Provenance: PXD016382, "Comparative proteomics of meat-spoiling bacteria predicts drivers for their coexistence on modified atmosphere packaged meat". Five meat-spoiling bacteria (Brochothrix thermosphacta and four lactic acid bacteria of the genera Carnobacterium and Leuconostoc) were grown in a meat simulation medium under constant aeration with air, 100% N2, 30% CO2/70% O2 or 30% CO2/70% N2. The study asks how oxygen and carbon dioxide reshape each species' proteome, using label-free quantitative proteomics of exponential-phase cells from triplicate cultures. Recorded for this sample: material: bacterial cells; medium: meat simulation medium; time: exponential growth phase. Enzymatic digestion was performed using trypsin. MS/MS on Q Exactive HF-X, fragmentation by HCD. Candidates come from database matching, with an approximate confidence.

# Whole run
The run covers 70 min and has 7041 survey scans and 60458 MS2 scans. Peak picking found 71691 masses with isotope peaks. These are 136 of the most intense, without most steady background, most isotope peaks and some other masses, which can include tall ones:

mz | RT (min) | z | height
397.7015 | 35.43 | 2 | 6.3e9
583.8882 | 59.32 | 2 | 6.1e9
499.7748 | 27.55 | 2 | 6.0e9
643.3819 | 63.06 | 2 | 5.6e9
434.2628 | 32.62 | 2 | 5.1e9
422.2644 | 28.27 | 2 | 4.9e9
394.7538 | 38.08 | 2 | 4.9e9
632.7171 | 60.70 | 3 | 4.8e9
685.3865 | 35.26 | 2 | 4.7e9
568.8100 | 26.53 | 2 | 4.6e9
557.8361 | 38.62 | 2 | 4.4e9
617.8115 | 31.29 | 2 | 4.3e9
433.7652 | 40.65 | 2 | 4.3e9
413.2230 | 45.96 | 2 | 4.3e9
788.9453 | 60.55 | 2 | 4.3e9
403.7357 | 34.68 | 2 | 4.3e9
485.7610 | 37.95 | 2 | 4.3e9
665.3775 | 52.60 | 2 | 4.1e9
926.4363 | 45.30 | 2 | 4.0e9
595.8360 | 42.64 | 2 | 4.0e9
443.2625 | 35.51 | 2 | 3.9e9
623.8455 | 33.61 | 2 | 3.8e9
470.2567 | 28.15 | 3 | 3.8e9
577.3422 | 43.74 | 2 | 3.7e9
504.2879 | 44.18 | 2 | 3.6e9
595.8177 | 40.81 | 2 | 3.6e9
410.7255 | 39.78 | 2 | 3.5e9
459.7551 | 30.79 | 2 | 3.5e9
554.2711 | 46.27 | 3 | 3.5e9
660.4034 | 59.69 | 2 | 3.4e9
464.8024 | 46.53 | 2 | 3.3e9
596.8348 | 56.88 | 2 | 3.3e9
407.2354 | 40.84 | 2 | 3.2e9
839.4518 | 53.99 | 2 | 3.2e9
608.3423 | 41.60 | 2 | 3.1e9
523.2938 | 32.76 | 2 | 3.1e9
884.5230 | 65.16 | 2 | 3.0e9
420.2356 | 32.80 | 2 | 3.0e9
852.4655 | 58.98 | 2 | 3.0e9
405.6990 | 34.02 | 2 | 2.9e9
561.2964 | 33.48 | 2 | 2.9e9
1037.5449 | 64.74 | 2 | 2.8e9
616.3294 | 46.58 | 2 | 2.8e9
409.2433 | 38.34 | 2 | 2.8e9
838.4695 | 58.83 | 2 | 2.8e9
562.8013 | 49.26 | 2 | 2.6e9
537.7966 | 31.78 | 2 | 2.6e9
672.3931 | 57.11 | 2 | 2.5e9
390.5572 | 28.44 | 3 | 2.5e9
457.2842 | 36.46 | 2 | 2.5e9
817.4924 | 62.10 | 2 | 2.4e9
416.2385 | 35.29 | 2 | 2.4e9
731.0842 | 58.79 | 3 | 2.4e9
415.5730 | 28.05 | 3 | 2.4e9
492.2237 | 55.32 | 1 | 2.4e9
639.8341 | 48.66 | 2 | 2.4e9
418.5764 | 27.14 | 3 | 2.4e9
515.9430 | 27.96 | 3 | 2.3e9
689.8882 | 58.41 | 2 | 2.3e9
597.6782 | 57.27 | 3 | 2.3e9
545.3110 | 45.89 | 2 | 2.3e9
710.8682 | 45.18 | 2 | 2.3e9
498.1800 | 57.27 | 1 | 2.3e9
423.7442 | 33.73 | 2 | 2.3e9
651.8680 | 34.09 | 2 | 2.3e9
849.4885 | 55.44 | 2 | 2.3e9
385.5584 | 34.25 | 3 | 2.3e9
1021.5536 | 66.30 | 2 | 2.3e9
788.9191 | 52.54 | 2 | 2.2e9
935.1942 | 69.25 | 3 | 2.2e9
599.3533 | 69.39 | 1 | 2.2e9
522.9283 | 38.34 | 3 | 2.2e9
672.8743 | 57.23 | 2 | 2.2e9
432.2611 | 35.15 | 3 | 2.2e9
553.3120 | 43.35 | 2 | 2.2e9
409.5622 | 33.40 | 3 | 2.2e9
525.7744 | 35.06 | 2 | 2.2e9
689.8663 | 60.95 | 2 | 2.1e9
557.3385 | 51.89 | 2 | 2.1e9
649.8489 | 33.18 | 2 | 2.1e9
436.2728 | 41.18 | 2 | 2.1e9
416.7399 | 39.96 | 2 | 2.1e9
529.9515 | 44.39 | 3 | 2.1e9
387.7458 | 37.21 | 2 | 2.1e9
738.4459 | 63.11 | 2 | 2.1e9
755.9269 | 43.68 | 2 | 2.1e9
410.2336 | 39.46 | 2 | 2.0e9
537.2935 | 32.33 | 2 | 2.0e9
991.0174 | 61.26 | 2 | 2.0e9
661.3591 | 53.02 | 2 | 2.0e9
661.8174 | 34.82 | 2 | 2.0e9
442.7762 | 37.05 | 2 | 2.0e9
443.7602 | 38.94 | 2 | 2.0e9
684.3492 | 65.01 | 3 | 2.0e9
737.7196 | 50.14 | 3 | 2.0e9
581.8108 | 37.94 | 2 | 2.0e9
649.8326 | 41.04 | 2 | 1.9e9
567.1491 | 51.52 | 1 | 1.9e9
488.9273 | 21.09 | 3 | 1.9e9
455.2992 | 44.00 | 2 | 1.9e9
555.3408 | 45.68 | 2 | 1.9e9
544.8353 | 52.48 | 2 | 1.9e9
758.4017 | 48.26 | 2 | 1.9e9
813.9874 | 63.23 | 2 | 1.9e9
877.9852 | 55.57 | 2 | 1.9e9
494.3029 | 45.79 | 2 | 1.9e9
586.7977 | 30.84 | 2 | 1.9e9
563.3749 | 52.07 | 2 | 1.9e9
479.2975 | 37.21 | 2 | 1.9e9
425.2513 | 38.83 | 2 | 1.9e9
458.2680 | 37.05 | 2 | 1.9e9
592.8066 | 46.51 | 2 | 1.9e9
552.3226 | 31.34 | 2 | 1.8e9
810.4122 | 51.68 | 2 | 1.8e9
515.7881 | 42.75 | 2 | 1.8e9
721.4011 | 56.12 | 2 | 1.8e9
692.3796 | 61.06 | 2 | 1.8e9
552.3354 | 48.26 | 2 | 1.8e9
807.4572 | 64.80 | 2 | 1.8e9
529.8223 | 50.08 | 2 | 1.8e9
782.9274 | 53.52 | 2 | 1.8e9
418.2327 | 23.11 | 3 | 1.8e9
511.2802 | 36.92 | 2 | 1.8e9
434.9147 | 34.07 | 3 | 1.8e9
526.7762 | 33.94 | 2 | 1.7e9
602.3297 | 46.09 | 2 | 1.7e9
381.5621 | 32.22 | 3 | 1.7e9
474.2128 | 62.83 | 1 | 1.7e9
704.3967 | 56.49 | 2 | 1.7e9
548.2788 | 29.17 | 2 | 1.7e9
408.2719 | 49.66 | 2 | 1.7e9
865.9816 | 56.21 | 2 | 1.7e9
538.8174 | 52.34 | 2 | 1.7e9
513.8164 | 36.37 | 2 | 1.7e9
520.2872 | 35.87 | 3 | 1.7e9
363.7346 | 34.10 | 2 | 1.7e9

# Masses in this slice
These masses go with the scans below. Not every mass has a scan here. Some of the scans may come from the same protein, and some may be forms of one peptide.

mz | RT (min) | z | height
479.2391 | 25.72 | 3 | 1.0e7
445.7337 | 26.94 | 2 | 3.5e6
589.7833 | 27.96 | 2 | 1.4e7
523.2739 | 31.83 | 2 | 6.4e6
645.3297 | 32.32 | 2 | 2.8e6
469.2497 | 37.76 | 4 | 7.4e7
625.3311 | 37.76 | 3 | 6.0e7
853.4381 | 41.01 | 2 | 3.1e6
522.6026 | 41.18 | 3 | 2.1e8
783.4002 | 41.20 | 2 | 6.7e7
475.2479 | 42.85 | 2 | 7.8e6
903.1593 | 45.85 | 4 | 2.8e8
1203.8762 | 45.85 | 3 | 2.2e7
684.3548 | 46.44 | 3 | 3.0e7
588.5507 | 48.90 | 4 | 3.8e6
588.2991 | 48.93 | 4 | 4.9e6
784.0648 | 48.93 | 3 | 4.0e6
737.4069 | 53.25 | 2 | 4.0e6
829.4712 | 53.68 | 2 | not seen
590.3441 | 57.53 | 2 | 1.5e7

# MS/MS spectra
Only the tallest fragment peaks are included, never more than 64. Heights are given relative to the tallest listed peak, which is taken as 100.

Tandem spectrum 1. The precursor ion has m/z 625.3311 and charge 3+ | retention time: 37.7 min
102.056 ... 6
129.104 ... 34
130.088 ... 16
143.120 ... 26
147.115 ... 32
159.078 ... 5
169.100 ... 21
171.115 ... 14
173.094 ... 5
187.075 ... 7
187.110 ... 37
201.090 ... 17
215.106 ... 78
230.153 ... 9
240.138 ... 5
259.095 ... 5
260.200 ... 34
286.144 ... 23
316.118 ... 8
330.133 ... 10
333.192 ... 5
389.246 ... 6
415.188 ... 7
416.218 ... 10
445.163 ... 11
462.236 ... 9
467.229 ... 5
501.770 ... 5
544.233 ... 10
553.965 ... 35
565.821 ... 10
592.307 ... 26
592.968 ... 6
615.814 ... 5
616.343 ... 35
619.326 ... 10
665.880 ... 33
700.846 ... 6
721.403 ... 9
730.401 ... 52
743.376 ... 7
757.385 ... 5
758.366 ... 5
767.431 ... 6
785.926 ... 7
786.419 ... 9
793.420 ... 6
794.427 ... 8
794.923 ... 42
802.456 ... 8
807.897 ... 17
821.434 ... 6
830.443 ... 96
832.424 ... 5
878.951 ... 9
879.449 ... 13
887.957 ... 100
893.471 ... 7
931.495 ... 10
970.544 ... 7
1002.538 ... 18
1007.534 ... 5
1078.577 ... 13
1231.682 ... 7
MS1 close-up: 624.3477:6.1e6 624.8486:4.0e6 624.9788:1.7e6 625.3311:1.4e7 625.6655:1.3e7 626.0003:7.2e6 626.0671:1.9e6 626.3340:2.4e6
Fragment assignments:
y16 2+	887.957
y15 2+	830.443
b2	215.106
y13 2+	730.401
y14 2+	794.923
a2	187.110
y11 2+	616.343
y15 3+	553.965
y2	260.200
y1-H2O	129.104
y12 2+	665.880
y1	147.115
y16 3+	592.307
b3	286.144
y9	1002.538
b15 2+	807.897
int AE	201.090
y1-NH3	130.088
y16-NH3 2+	879.449
int DAEE	445.163
int AEE	330.133
y10 2+	565.821
b5	544.233
y8	931.495
prec-H2O 3+	619.326
y13-H2O 2+	721.403
y16-H2O 2+	878.951
int TK	230.153
y7	802.456
int DAE	316.118
y11	1231.682
b14 2+	743.376
b4	415.188
int DA	187.075
y3	389.246
y15-H2O 2+	821.434
E immonium	102.056
y9 2+	501.770
int AE-CO	173.094
int EE	259.095
int DA-CO	159.078
Best match: VDAEEVTKAEAARDELK
Chance of being right: 99%
Protein: Chaperone protein DnaK (dnaK, A0A1D2KP24)

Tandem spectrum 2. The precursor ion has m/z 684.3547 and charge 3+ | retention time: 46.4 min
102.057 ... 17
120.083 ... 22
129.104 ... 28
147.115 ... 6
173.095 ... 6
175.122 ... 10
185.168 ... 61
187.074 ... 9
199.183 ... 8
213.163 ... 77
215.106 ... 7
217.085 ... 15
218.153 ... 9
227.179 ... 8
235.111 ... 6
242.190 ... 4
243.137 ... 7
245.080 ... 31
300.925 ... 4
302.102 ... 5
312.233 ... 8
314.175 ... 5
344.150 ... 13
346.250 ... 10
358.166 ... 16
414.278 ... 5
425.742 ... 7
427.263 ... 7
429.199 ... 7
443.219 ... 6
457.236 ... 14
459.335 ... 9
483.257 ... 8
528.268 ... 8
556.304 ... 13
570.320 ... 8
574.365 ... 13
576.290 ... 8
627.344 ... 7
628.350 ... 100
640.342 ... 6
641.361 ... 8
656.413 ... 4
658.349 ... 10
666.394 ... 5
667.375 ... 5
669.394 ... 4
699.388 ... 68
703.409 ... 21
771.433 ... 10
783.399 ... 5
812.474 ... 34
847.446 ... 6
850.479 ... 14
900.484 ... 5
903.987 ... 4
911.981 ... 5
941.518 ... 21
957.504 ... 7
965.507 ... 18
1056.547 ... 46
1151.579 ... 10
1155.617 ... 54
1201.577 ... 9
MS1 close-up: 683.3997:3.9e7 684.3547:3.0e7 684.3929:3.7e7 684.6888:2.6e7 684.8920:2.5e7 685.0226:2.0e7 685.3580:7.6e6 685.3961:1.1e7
Fragment assignments:
b2	245.080
y1-H2O	129.104
F immonium	120.083
y6	703.409
y8	965.507
E immonium	102.057
b3	358.166
a2	217.085
y7	850.479
y5	574.365
y3	346.250
b6	658.349
b7	771.433
y10	1151.579
y4	459.335
y2	218.153
b11	1201.577
y10 2+	576.290
y8 2+	483.257
y7 2+	425.742
b9	957.504
y1	147.115
b6-H2O	640.342
y15 2+	847.446
int ALE	314.175
int GED	302.102
y14 2+	783.399
b8	900.484
int LKTA	414.278
y16 2+	903.987
Best match: DELKTALEGEDFEDIKAK
Chance of being right: 99%
Protein: Chaperone protein DnaK (dnaK, A0A1D2KP24)
Probably mixed in: IVVDELAPVQER, charge 2, m/z 684.39; its peaks: y1 175.122, b2 213.163, b3 312.233, b4 427.263, b5 556.304, y5 628.350, b6 669.394, y6 699.388, y7 812.474, y8 941.518, y9 1056.547, y10 1155.617

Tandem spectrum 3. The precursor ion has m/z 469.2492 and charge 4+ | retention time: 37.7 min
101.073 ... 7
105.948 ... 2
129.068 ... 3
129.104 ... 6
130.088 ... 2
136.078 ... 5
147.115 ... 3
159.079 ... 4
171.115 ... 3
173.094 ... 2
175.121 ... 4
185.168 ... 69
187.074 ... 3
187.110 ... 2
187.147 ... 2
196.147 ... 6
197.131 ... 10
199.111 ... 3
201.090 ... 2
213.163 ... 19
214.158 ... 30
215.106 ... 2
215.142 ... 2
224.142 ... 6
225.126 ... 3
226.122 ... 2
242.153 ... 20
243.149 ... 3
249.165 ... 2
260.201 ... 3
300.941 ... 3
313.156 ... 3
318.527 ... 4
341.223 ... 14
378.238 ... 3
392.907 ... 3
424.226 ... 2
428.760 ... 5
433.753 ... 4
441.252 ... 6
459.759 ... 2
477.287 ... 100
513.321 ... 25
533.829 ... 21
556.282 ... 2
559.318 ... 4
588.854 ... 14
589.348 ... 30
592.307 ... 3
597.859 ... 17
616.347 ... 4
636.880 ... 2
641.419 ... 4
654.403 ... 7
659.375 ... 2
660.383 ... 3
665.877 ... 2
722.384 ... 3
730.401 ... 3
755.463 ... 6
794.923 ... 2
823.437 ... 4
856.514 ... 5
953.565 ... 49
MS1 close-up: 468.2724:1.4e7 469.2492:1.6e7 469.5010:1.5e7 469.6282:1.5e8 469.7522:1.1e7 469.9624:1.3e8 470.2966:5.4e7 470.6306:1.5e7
The same neutral mass as scan 1, at another charge and at about the same time. Recurring here: that scan's b2, y1, y2, y11 2+, y12 2+, y13 2+, y14 2+ and y16 3+.
Fragment assignments:
y1-H2O	129.104
y11 2+	616.347
y13 2+	730.401
y16 3+	592.307
y5	660.383
y2	260.201
y1	147.115
y12 2+	665.877
a2	187.110
y1-NH3	130.088
y14 2+	794.923
b2	215.106
Best match: VDAEEVTKAEAARDELK
Chance of being right: 90%
Protein: Chaperone protein DnaK (dnaK, A0A1D2KP24)
Probably mixed in: VIQIPTNKPIQR, charge 3, m/z 469.63; its peaks: y1 175.121, b2 213.163, b3 341.223, y4 513.321, y5 641.419, y6 755.463, y7 856.514, y8 953.565

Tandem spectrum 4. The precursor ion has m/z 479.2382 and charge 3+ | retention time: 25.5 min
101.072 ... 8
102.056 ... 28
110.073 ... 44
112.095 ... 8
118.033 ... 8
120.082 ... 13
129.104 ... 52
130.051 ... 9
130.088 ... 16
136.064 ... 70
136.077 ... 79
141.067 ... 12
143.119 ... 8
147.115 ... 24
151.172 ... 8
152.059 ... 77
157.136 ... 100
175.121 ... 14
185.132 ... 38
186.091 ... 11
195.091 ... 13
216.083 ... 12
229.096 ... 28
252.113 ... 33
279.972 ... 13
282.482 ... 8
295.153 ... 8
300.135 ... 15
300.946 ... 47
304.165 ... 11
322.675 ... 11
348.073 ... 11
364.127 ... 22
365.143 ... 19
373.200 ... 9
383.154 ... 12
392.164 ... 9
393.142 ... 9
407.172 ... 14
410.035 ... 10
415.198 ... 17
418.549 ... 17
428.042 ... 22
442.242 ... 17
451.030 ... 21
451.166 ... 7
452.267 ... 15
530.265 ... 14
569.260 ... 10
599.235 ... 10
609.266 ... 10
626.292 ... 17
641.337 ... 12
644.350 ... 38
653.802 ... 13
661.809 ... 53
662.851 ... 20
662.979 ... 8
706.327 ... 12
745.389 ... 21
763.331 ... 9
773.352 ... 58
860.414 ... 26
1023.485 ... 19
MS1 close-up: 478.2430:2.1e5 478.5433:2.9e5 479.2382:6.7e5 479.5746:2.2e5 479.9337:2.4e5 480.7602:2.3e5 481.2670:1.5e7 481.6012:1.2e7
Fragment assignments:
a2	157.136
Y immonium	136.077
y11 2+	661.809
y1-H2O	129.104
b2	185.132
y5	644.350
E immonium	102.056
y7	860.414
y1	147.115
y6	745.389
y8	1023.485
y10 2+	626.292
y1-NH3	130.088
int ANN	300.135
y4-NH3	530.265
y5 2+	322.675
y9 2+	569.260
y6 2+	373.200
int NYD	393.142
int NNY	392.164
Best match: IANNYDTPDREK
Chance of being right: 99%
Protein: Class I SAM-dependent methyltransferase (CNY62_07780, A0A1D2KBM4)

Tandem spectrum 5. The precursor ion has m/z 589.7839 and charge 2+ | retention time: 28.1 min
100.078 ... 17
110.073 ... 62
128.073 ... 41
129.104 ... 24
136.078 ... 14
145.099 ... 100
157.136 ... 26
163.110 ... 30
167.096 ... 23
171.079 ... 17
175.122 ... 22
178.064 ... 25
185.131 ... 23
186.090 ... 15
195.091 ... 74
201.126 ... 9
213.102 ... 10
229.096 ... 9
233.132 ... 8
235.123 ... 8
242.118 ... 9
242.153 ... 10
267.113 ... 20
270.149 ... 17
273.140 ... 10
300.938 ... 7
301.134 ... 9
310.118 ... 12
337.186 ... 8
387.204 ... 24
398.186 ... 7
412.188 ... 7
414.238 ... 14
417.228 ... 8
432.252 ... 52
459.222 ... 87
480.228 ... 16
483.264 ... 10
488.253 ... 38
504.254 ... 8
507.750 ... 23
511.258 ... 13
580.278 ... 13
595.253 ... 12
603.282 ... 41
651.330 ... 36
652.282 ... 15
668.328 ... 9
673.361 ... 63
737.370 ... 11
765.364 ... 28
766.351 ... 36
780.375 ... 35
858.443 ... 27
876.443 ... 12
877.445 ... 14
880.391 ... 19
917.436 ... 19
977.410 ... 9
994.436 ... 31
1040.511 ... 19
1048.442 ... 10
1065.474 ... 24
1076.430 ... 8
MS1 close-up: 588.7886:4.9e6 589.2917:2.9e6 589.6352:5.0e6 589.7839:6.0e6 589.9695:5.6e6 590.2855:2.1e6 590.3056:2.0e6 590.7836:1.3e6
Compared with scan 4, the neutral mass is about 257.14 Da lighter. Recurring here: that scan's b2. Moved by the same mass: that scan's y5 to 387.204 (y3 here), y6 to 488.253 (y4 here), y7 to 603.282 (y5 here), y8 to 766.351 (y6 here).
Fragment assignments:
y5	603.282
y4	488.253
y6	766.351
y8	994.436
a2	157.136
y3	387.204
y9	1065.474
b2	185.131
y1	175.122
y7	880.391
Y immonium	136.078
y9-NH3	1048.442
y8-NH3	977.410
Best match: IANNYDTPDR
Chance of being right: 99%
Protein: Class I SAM-dependent methyltransferase (CNY62_07780, A0A1D2KBM4)

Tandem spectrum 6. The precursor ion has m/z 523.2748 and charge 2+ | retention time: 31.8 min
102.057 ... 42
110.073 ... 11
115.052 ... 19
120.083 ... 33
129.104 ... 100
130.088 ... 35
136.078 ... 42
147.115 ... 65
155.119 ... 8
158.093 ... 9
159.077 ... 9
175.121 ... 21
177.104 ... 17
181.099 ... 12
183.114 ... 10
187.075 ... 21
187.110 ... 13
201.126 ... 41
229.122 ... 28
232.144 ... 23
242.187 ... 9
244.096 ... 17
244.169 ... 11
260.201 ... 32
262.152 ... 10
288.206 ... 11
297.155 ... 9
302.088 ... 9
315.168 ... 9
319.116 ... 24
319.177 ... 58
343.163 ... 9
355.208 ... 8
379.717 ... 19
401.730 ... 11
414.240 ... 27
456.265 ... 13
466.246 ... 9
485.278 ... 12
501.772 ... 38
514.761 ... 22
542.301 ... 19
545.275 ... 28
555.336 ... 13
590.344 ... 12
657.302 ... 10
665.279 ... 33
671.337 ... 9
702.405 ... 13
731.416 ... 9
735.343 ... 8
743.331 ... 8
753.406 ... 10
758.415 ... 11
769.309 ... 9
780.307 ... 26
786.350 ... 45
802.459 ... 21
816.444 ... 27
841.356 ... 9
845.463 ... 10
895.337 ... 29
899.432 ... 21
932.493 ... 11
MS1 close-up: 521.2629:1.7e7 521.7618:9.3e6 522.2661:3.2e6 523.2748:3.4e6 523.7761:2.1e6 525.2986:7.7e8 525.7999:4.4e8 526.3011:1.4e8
Relative to scan 1, the neutral mass is about 828.44 Da lighter. The peaks in common include scan 1's y1, y2 and y7.
Fragment assignments:
y1-H2O	129.104
y1	147.115
b7	786.350
E immonium	102.057
y1-NH3	130.088
y2	260.201
prec-NH3 2+	514.761
b8	899.432
y7	802.459
b1	115.052
b2	244.096
y7 2+	401.730
b6	657.302
y6	731.416
Best match: [Carbamyl]-AEAARDELK
Chance of being right: 85%
Protein: Chaperone protein DnaK (dnaK, A0A1D2KP24)

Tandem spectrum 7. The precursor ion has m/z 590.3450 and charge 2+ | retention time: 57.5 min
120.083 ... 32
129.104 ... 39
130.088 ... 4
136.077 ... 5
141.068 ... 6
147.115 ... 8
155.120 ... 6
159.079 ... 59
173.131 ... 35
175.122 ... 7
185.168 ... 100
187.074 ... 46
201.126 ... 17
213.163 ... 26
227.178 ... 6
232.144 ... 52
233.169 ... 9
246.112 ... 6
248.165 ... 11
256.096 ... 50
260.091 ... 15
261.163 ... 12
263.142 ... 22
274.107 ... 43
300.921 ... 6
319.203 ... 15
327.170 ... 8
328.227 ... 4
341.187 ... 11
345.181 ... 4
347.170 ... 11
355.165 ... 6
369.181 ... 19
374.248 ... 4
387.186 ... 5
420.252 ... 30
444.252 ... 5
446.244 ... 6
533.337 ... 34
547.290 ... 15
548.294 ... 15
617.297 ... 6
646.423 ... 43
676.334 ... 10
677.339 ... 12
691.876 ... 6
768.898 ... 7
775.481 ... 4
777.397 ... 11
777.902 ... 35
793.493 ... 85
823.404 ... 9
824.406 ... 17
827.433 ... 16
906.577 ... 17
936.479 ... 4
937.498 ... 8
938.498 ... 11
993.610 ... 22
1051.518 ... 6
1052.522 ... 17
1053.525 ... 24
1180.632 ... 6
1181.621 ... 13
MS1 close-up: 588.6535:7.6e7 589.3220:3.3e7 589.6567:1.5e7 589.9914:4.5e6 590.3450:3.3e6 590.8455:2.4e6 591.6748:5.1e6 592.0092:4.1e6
Fragment assignments:
y7	793.493
a2	159.079
b3-H2O	256.096
b2	187.074
y6	646.423
b3	274.107
y1-H2O	129.104
int SL-CO	173.131
y5	533.337
F immonium	120.083
y4	420.252
y9	993.610
b4-H2O	369.181
y8	906.577
int SL	201.126
y3	319.203
int LF	261.163
y2	248.165
int LF-CO	233.169
y1	147.115
int IL	227.178
a3	246.112
int LFI	374.248
int ILT	328.227
y1-NH3	130.088
y7-H2O	775.481
Best match: DASLFILTATK
Chance of being right: 99%
Protein: Class I SAM-dependent methyltransferase (CNY62_07780, A0A1D2KBM4)

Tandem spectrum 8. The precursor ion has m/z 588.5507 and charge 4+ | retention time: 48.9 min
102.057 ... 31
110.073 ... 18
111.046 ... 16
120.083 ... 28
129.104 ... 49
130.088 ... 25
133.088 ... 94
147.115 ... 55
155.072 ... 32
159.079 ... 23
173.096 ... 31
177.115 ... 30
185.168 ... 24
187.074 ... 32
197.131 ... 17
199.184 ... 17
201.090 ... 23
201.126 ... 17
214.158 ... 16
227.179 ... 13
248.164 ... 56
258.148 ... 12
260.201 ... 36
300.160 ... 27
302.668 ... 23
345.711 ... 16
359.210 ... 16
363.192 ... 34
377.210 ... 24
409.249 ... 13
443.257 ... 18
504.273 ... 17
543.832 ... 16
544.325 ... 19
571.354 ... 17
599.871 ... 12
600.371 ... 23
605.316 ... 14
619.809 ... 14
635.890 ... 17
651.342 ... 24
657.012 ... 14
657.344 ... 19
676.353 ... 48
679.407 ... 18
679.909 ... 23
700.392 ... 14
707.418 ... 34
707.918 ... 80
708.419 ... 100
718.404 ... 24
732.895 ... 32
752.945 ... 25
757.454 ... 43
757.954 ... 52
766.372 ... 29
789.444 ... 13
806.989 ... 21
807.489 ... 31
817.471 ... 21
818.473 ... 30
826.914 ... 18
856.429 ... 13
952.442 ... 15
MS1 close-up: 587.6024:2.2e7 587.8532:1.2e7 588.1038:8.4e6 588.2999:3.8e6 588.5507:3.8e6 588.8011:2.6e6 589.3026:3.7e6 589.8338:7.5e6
Fragment assignments:
y1	147.115
y1-H2O	129.104
y2	260.201
E immonium	102.057
a2	173.096
y6	766.372
F immonium	120.083
y1-NH3	130.088
y5	651.342
b2	201.090
y4	504.273
y8	952.442
b8	856.429
Best match: AEAARDELKTALEGEDFEDIK via the M+1 peak
Chance of being right: 90%
Protein: Chaperone protein DnaK (dnaK, A0A1D2KP24)

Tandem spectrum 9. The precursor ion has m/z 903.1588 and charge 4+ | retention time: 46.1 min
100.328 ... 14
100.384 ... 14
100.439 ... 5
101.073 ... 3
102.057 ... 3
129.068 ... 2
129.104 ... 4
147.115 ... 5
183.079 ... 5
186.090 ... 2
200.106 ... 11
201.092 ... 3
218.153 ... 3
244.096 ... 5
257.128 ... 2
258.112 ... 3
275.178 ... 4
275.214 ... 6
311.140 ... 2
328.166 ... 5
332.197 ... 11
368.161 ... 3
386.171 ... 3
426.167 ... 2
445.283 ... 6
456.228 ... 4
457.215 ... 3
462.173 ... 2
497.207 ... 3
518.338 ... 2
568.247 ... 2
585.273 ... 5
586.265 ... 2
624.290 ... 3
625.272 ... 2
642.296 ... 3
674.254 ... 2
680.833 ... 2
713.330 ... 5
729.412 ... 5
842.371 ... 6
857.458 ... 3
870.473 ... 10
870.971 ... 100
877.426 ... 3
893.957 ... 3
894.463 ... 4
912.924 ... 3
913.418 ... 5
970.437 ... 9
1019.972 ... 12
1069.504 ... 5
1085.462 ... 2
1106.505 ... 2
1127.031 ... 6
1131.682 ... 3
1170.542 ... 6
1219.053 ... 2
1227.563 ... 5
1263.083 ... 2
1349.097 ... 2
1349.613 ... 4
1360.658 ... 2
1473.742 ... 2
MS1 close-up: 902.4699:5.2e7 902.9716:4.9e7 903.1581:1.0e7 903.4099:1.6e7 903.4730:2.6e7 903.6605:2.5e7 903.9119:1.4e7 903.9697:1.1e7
Fragment assignments:
y17 2+	1019.972
b2	200.106
b11	970.437
b9	842.371
y2	275.214
y20 2+	1170.542
y19 2+	1127.031
y1	147.115
y21 2+	1227.563
b3	328.166
b8	713.330
b2-NH3	183.079
int AGD	244.096
y18 2+	1069.504
b10	913.418
b6	585.273
b5	456.228
y1-H2O	129.104
b7-H2O	624.290
y15 2+	912.924
E immonium	102.057
y7	877.426
int GAE	258.112
Q immonium	101.073
int QGAE	386.171
b4-NH3	368.161
b7	642.296
y4	518.338
int QGA	257.128
y21-NH3 2+	1219.053
b12	1085.462
y9	1106.505
b6-NH3	568.247
y22 2+	1263.083
y24 2+	1349.097
b7-NH3	625.272
b3-NH3	311.140
Best match: AQQGAEGAEAGDANSDVVDAEFEEINDDEDKDKK
Chance of being right: 99%
Protein: Chaperone protein DnaK (dnaK, A0A1D2KP24)

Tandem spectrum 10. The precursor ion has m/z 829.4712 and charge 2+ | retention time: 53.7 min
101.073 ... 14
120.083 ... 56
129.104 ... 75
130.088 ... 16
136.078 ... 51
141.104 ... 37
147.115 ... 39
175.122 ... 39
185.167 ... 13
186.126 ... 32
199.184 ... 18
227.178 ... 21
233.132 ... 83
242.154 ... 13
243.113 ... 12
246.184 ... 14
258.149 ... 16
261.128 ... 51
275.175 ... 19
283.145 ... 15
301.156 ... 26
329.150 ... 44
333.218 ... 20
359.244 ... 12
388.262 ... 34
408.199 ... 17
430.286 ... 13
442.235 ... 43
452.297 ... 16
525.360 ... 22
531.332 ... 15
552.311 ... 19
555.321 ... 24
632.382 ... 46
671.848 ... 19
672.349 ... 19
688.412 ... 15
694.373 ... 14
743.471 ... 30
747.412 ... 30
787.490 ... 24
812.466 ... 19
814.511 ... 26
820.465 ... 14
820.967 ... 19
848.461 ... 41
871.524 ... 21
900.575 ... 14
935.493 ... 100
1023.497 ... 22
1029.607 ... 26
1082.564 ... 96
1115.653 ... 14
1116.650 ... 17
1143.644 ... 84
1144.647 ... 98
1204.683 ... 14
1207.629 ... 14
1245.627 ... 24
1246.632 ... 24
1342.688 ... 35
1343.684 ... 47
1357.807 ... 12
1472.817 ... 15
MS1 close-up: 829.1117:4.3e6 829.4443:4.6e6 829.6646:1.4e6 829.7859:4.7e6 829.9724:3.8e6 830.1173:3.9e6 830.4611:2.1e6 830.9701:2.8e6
Fragment assignments:
y10 isotope	1144.647
y10	1143.644
y1-H2O	129.104
y1	147.115
b1	186.126
b13-H2O 2+	747.412
b2	301.156
y9	1029.607
y3	333.218
prec-NH3 2+	820.967
y1-NH3	130.088
b2-H2O	283.145
y6	688.412
y13	1472.817
Q immonium	101.073
y2	246.184
prec-H2O 2+	820.465
Best match: [Carbamidomethyl]-KDTLNEIVQNLSVK
Chance of being right: 75%
Other possibilities: K[Carbamidomethyl]DTLNEIVQNLSVK [10%]
Localization is not certain.
Protein: Chaperone protein DnaK (dnaK, A0A1D2KP24)

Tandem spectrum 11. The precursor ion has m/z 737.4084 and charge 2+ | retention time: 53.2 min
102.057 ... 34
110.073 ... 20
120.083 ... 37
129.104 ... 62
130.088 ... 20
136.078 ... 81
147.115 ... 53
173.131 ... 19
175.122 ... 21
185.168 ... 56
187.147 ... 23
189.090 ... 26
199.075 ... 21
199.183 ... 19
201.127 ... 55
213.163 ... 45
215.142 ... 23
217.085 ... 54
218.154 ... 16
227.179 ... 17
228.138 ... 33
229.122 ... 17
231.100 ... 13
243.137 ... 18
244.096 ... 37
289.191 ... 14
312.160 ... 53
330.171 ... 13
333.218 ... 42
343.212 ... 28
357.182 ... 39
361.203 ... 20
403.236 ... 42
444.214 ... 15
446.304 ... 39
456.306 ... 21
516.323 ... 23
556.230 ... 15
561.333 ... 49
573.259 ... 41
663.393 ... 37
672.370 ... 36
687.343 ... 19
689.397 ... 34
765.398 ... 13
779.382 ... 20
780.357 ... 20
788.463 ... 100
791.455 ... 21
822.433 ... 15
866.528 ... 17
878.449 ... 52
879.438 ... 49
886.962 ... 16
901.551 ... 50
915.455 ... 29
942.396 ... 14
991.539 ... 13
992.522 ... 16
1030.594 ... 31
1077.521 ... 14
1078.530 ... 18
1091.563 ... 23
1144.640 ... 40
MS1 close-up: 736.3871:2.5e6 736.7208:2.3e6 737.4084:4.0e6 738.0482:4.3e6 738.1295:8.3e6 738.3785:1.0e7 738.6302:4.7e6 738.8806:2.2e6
Fragment assignments:
y7	788.463
y1-H2O	129.104
b2	217.085
y1	147.115
b3-H2O	312.160
y8	901.551
y5	561.333
y3	333.218
b5	573.259
y10	1144.640
y4	446.304
int LNE	357.182
y6-NH3	672.370
y6	689.397
E immonium	102.057
y9	1030.594
a2	189.090
b2-H2O	199.075
y1-NH3	130.088
b5-NH3	556.230
b4	444.214
b3	330.171
Best match: DTLNEIVQN[Deamidated]LSVK
Chance of being right: 99%
Protein: Chaperone protein DnaK (dnaK, A0A1D2KP24)

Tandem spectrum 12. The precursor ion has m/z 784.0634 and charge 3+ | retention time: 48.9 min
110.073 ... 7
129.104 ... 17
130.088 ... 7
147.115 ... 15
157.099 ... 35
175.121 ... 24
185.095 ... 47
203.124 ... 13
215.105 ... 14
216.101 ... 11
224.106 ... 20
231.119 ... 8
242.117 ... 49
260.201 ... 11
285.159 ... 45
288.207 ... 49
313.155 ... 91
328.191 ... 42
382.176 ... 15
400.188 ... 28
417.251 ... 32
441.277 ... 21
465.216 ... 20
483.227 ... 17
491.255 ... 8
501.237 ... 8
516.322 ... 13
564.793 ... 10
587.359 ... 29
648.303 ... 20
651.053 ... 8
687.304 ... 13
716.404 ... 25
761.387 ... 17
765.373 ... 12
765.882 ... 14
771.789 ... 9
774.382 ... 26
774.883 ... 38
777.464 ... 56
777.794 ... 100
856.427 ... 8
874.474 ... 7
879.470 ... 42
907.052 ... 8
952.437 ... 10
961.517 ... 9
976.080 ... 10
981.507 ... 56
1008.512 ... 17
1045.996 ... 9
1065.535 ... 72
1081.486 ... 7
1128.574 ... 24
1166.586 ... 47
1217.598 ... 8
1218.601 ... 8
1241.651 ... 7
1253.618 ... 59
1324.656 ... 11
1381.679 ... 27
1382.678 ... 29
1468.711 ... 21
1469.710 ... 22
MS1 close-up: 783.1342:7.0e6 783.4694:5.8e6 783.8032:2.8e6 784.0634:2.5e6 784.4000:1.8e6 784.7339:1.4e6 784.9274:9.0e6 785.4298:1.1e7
Fragment assignments:
y1-H2O	129.104
y1	147.115
y2	260.201
y8	952.437
b19 2+	1045.996
b8	856.427
y9	1081.486
y1-NH3	130.088
Best match: AEAARDELKTALEGEDFEDIK
Chance of being right: 90%
Protein: Chaperone protein DnaK (dnaK, A0A1D2KP24)

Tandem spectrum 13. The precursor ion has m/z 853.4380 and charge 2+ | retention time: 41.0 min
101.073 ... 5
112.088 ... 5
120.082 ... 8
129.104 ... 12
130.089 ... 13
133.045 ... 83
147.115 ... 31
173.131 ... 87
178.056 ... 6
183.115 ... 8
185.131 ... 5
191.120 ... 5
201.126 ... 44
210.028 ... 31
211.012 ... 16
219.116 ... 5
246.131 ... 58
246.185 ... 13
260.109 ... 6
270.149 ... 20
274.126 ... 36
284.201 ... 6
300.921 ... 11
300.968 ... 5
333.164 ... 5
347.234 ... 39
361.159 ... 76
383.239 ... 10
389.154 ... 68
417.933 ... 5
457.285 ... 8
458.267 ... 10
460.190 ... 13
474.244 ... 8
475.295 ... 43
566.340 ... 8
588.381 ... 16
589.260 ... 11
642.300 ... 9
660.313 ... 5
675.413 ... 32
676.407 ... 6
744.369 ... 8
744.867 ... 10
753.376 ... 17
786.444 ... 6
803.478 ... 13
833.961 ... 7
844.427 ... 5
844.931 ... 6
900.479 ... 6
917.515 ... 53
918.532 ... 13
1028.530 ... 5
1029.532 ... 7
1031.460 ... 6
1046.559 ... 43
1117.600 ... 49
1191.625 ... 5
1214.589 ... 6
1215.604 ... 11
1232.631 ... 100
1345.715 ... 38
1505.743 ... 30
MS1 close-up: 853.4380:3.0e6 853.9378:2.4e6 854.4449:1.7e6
Fragment assignments:
y11	1232.631
a2	173.131
C(cam) immonium	133.045
b3	361.159
int C[Carbamidomethyl]LD	389.154
int C[Carbamidomethyl]L-CO	246.131
y8	917.515
y10	1117.600
b2	201.126
y9	1046.559
y4	475.295
y3	347.234
y12	1345.715
int C[Carbamidomethyl]L	274.126
y6	675.413
y1	147.115
y13	1505.743
y13 2+	753.376
y5	588.381
y2	246.185
int C[Carbamidomethyl]LDA	460.190
y7	803.478
y1-NH3	130.089
y1-H2O	129.104
y11-NH3	1215.604
y4-NH3	458.267
y13-NH3 2+	744.867
b6-H2O	642.300
y13-H2O 2+	744.369
b2-H2O	183.115
y4-H2O	457.285
b4	474.244
y9-NH3	1029.532
y7-NH3	786.444
b9	1031.460
int VC[Carbamidomethyl]	260.109
prec-NH3 2+	844.931
a3	333.164
Q immonium	101.073
b6	660.313
prec-H2O 2+	844.427
Best match: TVC[Carbamidomethyl]LDAENQSIQTVK
Chance of being right: 99%
Protein: Class I SAM-dependent methyltransferase (CNY62_07780, A0A1D2KBM4)

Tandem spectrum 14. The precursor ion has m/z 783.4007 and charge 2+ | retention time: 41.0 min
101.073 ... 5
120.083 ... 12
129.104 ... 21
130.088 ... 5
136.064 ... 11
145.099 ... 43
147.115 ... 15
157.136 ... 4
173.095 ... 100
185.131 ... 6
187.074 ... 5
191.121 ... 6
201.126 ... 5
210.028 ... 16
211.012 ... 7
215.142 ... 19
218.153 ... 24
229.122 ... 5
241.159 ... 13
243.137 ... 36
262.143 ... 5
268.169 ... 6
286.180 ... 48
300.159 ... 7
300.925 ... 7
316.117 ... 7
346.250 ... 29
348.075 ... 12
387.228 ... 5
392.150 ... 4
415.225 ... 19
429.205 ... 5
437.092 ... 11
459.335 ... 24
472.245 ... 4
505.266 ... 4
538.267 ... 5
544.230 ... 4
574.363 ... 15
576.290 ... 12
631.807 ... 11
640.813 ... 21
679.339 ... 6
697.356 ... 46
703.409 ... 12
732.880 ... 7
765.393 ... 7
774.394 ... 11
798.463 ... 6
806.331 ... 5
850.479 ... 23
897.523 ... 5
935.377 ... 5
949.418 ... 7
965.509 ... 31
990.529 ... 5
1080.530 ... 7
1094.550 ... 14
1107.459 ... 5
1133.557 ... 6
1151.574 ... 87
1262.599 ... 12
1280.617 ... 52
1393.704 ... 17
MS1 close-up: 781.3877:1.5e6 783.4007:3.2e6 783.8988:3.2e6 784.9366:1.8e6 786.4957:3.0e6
Against scan 2, this peptide measures about 485.26 Da lighter. Recurring here: that scan's y3, y4, y5, y6, y7, y8, y10 and y10 2+. Shifted by that mass: that scan's b6 to 173.095 (b2 here), b7 to 286.180 (b3 here), b8 to 415.225 (b4 here), b9 to 472.245 (b5 here).
Fragment assignments:
b2	173.095
y10	1151.574
y11	1280.617
b3	286.180
y12 2+	697.356
a2	145.099
int LE	243.137
y8	965.509
y3	346.250
y2	218.153
y4	459.335
y7	850.479
y11 2+	640.813
y1-H2O	129.104
b4	415.225
int LE-CO	215.142
y12	1393.704
y1	147.115
y5	574.363
y9	1094.550
y10 2+	576.290
y11-H2O	1262.599
y6	703.409
F immonium	120.083
prec-H2O 2+	774.394
y11-H2O 2+	631.807
int LEG	300.159
int EGE	316.117
y13 2+	732.880
y10-H2O	1133.557
int AL	185.131
b3-H2O	268.169
a4	387.228
int DI	229.122
int EG	187.074
b10	1107.459
y1-NH3	130.088
y2-NH3	201.126
int LEGE	429.205
int AL-CO	157.136
b5	472.245
int EDF	392.150
Best match: TALEGEDFEDIKAK
Chance of being right: 99%
Protein: Chaperone protein DnaK (dnaK, A0A1D2KP24)

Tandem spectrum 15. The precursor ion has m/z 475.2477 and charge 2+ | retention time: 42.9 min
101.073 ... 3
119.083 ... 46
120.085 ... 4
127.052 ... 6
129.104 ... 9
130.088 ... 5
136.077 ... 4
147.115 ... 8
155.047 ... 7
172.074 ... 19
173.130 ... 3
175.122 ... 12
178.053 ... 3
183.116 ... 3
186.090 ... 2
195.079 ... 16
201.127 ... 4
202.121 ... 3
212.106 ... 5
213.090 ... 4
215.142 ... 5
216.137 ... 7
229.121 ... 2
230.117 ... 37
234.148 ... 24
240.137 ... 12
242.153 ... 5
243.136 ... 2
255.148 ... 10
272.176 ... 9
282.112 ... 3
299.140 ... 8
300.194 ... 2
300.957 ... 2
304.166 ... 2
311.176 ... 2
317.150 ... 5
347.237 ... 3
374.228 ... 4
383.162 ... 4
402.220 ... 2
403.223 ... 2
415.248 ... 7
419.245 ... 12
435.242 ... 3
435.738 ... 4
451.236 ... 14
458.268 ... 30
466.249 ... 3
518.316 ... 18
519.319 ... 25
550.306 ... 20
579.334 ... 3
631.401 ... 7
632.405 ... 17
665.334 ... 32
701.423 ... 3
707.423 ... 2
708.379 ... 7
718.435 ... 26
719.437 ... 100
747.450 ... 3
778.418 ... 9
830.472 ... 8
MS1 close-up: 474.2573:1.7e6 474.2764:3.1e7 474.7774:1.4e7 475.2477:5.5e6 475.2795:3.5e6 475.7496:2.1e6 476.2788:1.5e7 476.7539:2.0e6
Fragment assignments:
y5	665.334
y4	550.306
b2	172.074
y3	451.236
y1	175.122
y6	778.418
b2-NH3	155.047
b4-NH3	383.162
y2	304.166
Best match: GNIDVFER
Chance of being right: 99%
Protein: Class I SAM-dependent methyltransferase (CNY62_07780, A0A1D2KBM4)
Probably mixed in: TQSIVFPR, charge 2, m/z 474.28; its peaks: b2 230.117, y2 272.176, b3 317.150, y3 419.245, y4 518.316, y5 631.401, y6 718.435

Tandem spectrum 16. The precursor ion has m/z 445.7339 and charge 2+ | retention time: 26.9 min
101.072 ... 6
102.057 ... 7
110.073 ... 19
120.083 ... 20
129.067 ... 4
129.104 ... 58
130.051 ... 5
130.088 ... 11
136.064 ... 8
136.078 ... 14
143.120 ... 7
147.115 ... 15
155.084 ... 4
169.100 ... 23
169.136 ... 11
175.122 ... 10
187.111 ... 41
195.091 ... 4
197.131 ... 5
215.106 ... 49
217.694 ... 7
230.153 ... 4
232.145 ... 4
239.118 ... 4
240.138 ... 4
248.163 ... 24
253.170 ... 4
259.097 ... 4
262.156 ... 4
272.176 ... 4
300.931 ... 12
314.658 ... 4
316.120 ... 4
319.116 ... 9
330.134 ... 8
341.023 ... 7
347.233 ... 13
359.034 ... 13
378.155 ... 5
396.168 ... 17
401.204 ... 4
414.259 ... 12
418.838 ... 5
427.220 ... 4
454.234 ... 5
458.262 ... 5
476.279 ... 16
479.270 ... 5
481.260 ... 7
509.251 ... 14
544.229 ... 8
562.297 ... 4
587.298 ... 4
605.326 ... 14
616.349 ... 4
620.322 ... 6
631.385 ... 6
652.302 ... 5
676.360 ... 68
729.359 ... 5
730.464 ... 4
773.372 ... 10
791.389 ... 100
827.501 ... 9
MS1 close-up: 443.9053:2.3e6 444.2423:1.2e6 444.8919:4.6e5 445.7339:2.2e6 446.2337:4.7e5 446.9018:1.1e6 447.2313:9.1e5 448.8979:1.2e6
Compared with scan 1, the neutral mass is about 983.52 Da lighter. The peaks in common include that scan's b2, b5 and y1. Moved by the same mass: scan 1's y11 to 248.163 (y2 here).
Fragment assignments:
y7	791.389
y6	676.360
y1-H2O	129.104
b2	215.106
a2	187.111
y2	248.163
y4	476.279
y1	147.115
y5	605.326
y3	347.233
y1-NH3	130.088
y7-H2O	773.372
b5	544.229
int AEE	330.134
E immonium	102.057
y4-H2O	458.262
int DAE	316.120
y2-H2O	230.153
int EE	259.097
Best match: VDAEEVTK
Chance of being right: 99%
Protein: Chaperone protein DnaK (dnaK, A0A1D2KP24)

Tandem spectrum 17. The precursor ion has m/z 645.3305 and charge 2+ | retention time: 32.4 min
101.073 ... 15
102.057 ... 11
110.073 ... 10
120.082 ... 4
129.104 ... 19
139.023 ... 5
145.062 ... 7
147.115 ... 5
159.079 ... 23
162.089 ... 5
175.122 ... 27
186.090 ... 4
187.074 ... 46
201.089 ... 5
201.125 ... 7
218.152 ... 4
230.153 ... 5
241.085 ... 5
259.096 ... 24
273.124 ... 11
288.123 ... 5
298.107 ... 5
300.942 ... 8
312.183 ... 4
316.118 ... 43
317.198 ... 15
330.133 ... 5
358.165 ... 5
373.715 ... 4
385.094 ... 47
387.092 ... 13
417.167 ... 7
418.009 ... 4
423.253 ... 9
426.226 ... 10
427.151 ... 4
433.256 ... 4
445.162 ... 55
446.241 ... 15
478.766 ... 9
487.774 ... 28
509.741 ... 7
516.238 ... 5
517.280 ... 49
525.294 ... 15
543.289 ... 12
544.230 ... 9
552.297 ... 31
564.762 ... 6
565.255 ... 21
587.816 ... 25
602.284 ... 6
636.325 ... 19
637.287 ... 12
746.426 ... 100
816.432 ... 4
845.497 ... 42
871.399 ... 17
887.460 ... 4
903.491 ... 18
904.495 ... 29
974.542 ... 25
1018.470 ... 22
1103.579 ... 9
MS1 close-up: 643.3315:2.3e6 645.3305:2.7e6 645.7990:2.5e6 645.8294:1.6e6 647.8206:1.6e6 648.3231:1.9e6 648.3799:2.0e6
Fragment assignments:
y7	746.426
b4	445.162
y5	517.280
b2	187.074
b3	316.118
y8	845.497
y10 2+	552.297
y9 2+	487.774
y1	175.122
y9	974.542
y11 2+	587.816
int EE	259.096
a2	159.079
prec-H2O 2+	636.325
y3	317.198
y4	446.241
y10-H2O 2+	543.289
E immonium	102.057
b5	544.230
y8 2+	423.253
y10	1103.579
y9-H2O 2+	478.766
a4	417.167
int VT	201.125
int AE	201.089
a3	288.123
int TK	230.153
int AEE	330.133
b3-H2O	298.107
a5	516.238
int EE-H2O	241.085
int EEV	358.165
y7 2+	373.715
b4-H2O	427.151
Best match: DAEEVTKAEAAR
Chance of being right: 99%
Protein: Chaperone protein DnaK (dnaK, A0A1D2KP24)

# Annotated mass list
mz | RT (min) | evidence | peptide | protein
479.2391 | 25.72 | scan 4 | IANNYDTPDREK | Class I SAM-dependent methyltransferase (A0A1D2KBM4)
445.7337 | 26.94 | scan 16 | VDAEEVTK | dnaK
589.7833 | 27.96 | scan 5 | IANNYDTPDR | Class I SAM-dependent methyltransferase (A0A1D2KBM4)
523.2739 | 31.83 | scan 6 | [Carbamyl]-AEAARDELK | dnaK
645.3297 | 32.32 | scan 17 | DAEEVTKAEAAR | dnaK
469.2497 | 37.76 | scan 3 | VDAEEVTKAEAARDELK | dnaK
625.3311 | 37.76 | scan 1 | VDAEEVTKAEAARDELK | dnaK
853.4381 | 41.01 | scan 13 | TVC[Carbamidomethyl]LDAENQSIQTVK | Class I SAM-dependent methyltransferase (A0A1D2KBM4)
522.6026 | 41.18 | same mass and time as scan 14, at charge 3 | TALEGEDFEDIKAK | dnaK
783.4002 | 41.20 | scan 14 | TALEGEDFEDIKAK | dnaK
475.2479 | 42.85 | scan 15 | GNIDVFER | Class I SAM-dependent methyltransferase (A0A1D2KBM4)
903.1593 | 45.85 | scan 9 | AQQGAEGAEAGDANSDVVDAEFEEINDDEDKDKK | dnaK
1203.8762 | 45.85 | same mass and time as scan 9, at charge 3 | AQQGAEGAEAGDANSDVVDAEFEEINDDEDKDKK | dnaK
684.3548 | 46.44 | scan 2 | DELKTALEGEDFEDIKAK | dnaK
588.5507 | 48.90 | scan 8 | AEAARDELKTALEGEDFEDIK via the M+1 peak | dnaK
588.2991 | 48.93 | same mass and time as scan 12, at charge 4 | AEAARDELKTALEGEDFEDIK | dnaK
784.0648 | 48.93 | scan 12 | AEAARDELKTALEGEDFEDIK | dnaK
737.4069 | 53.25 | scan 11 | DTLNEIVQN[Deamidated]LSVK | dnaK
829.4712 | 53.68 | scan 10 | [Carbamidomethyl]-KDTLNEIVQNLSVK (site uncertain) | dnaK
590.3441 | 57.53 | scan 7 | DASLFILTATK | Class I SAM-dependent methyltransferase (A0A1D2KBM4)

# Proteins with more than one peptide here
- Scans 1, 2, 3, 6, 8, 9, 10, 11, 12, 14, 16 and 17: 10 peptides of Chaperone protein DnaK (dnaK, A0A1D2KP24). These scans cover residues 527-571 and 579-612 of its 612 residues.
- Scans 4, 5, 7, 13 and 15: 5 peptides of Class I SAM-dependent methyltransferase (CNY62_07780, A0A1D2KBM4). These scans cover residues 2-21, 91-105 and 193-203 of its 205 residues.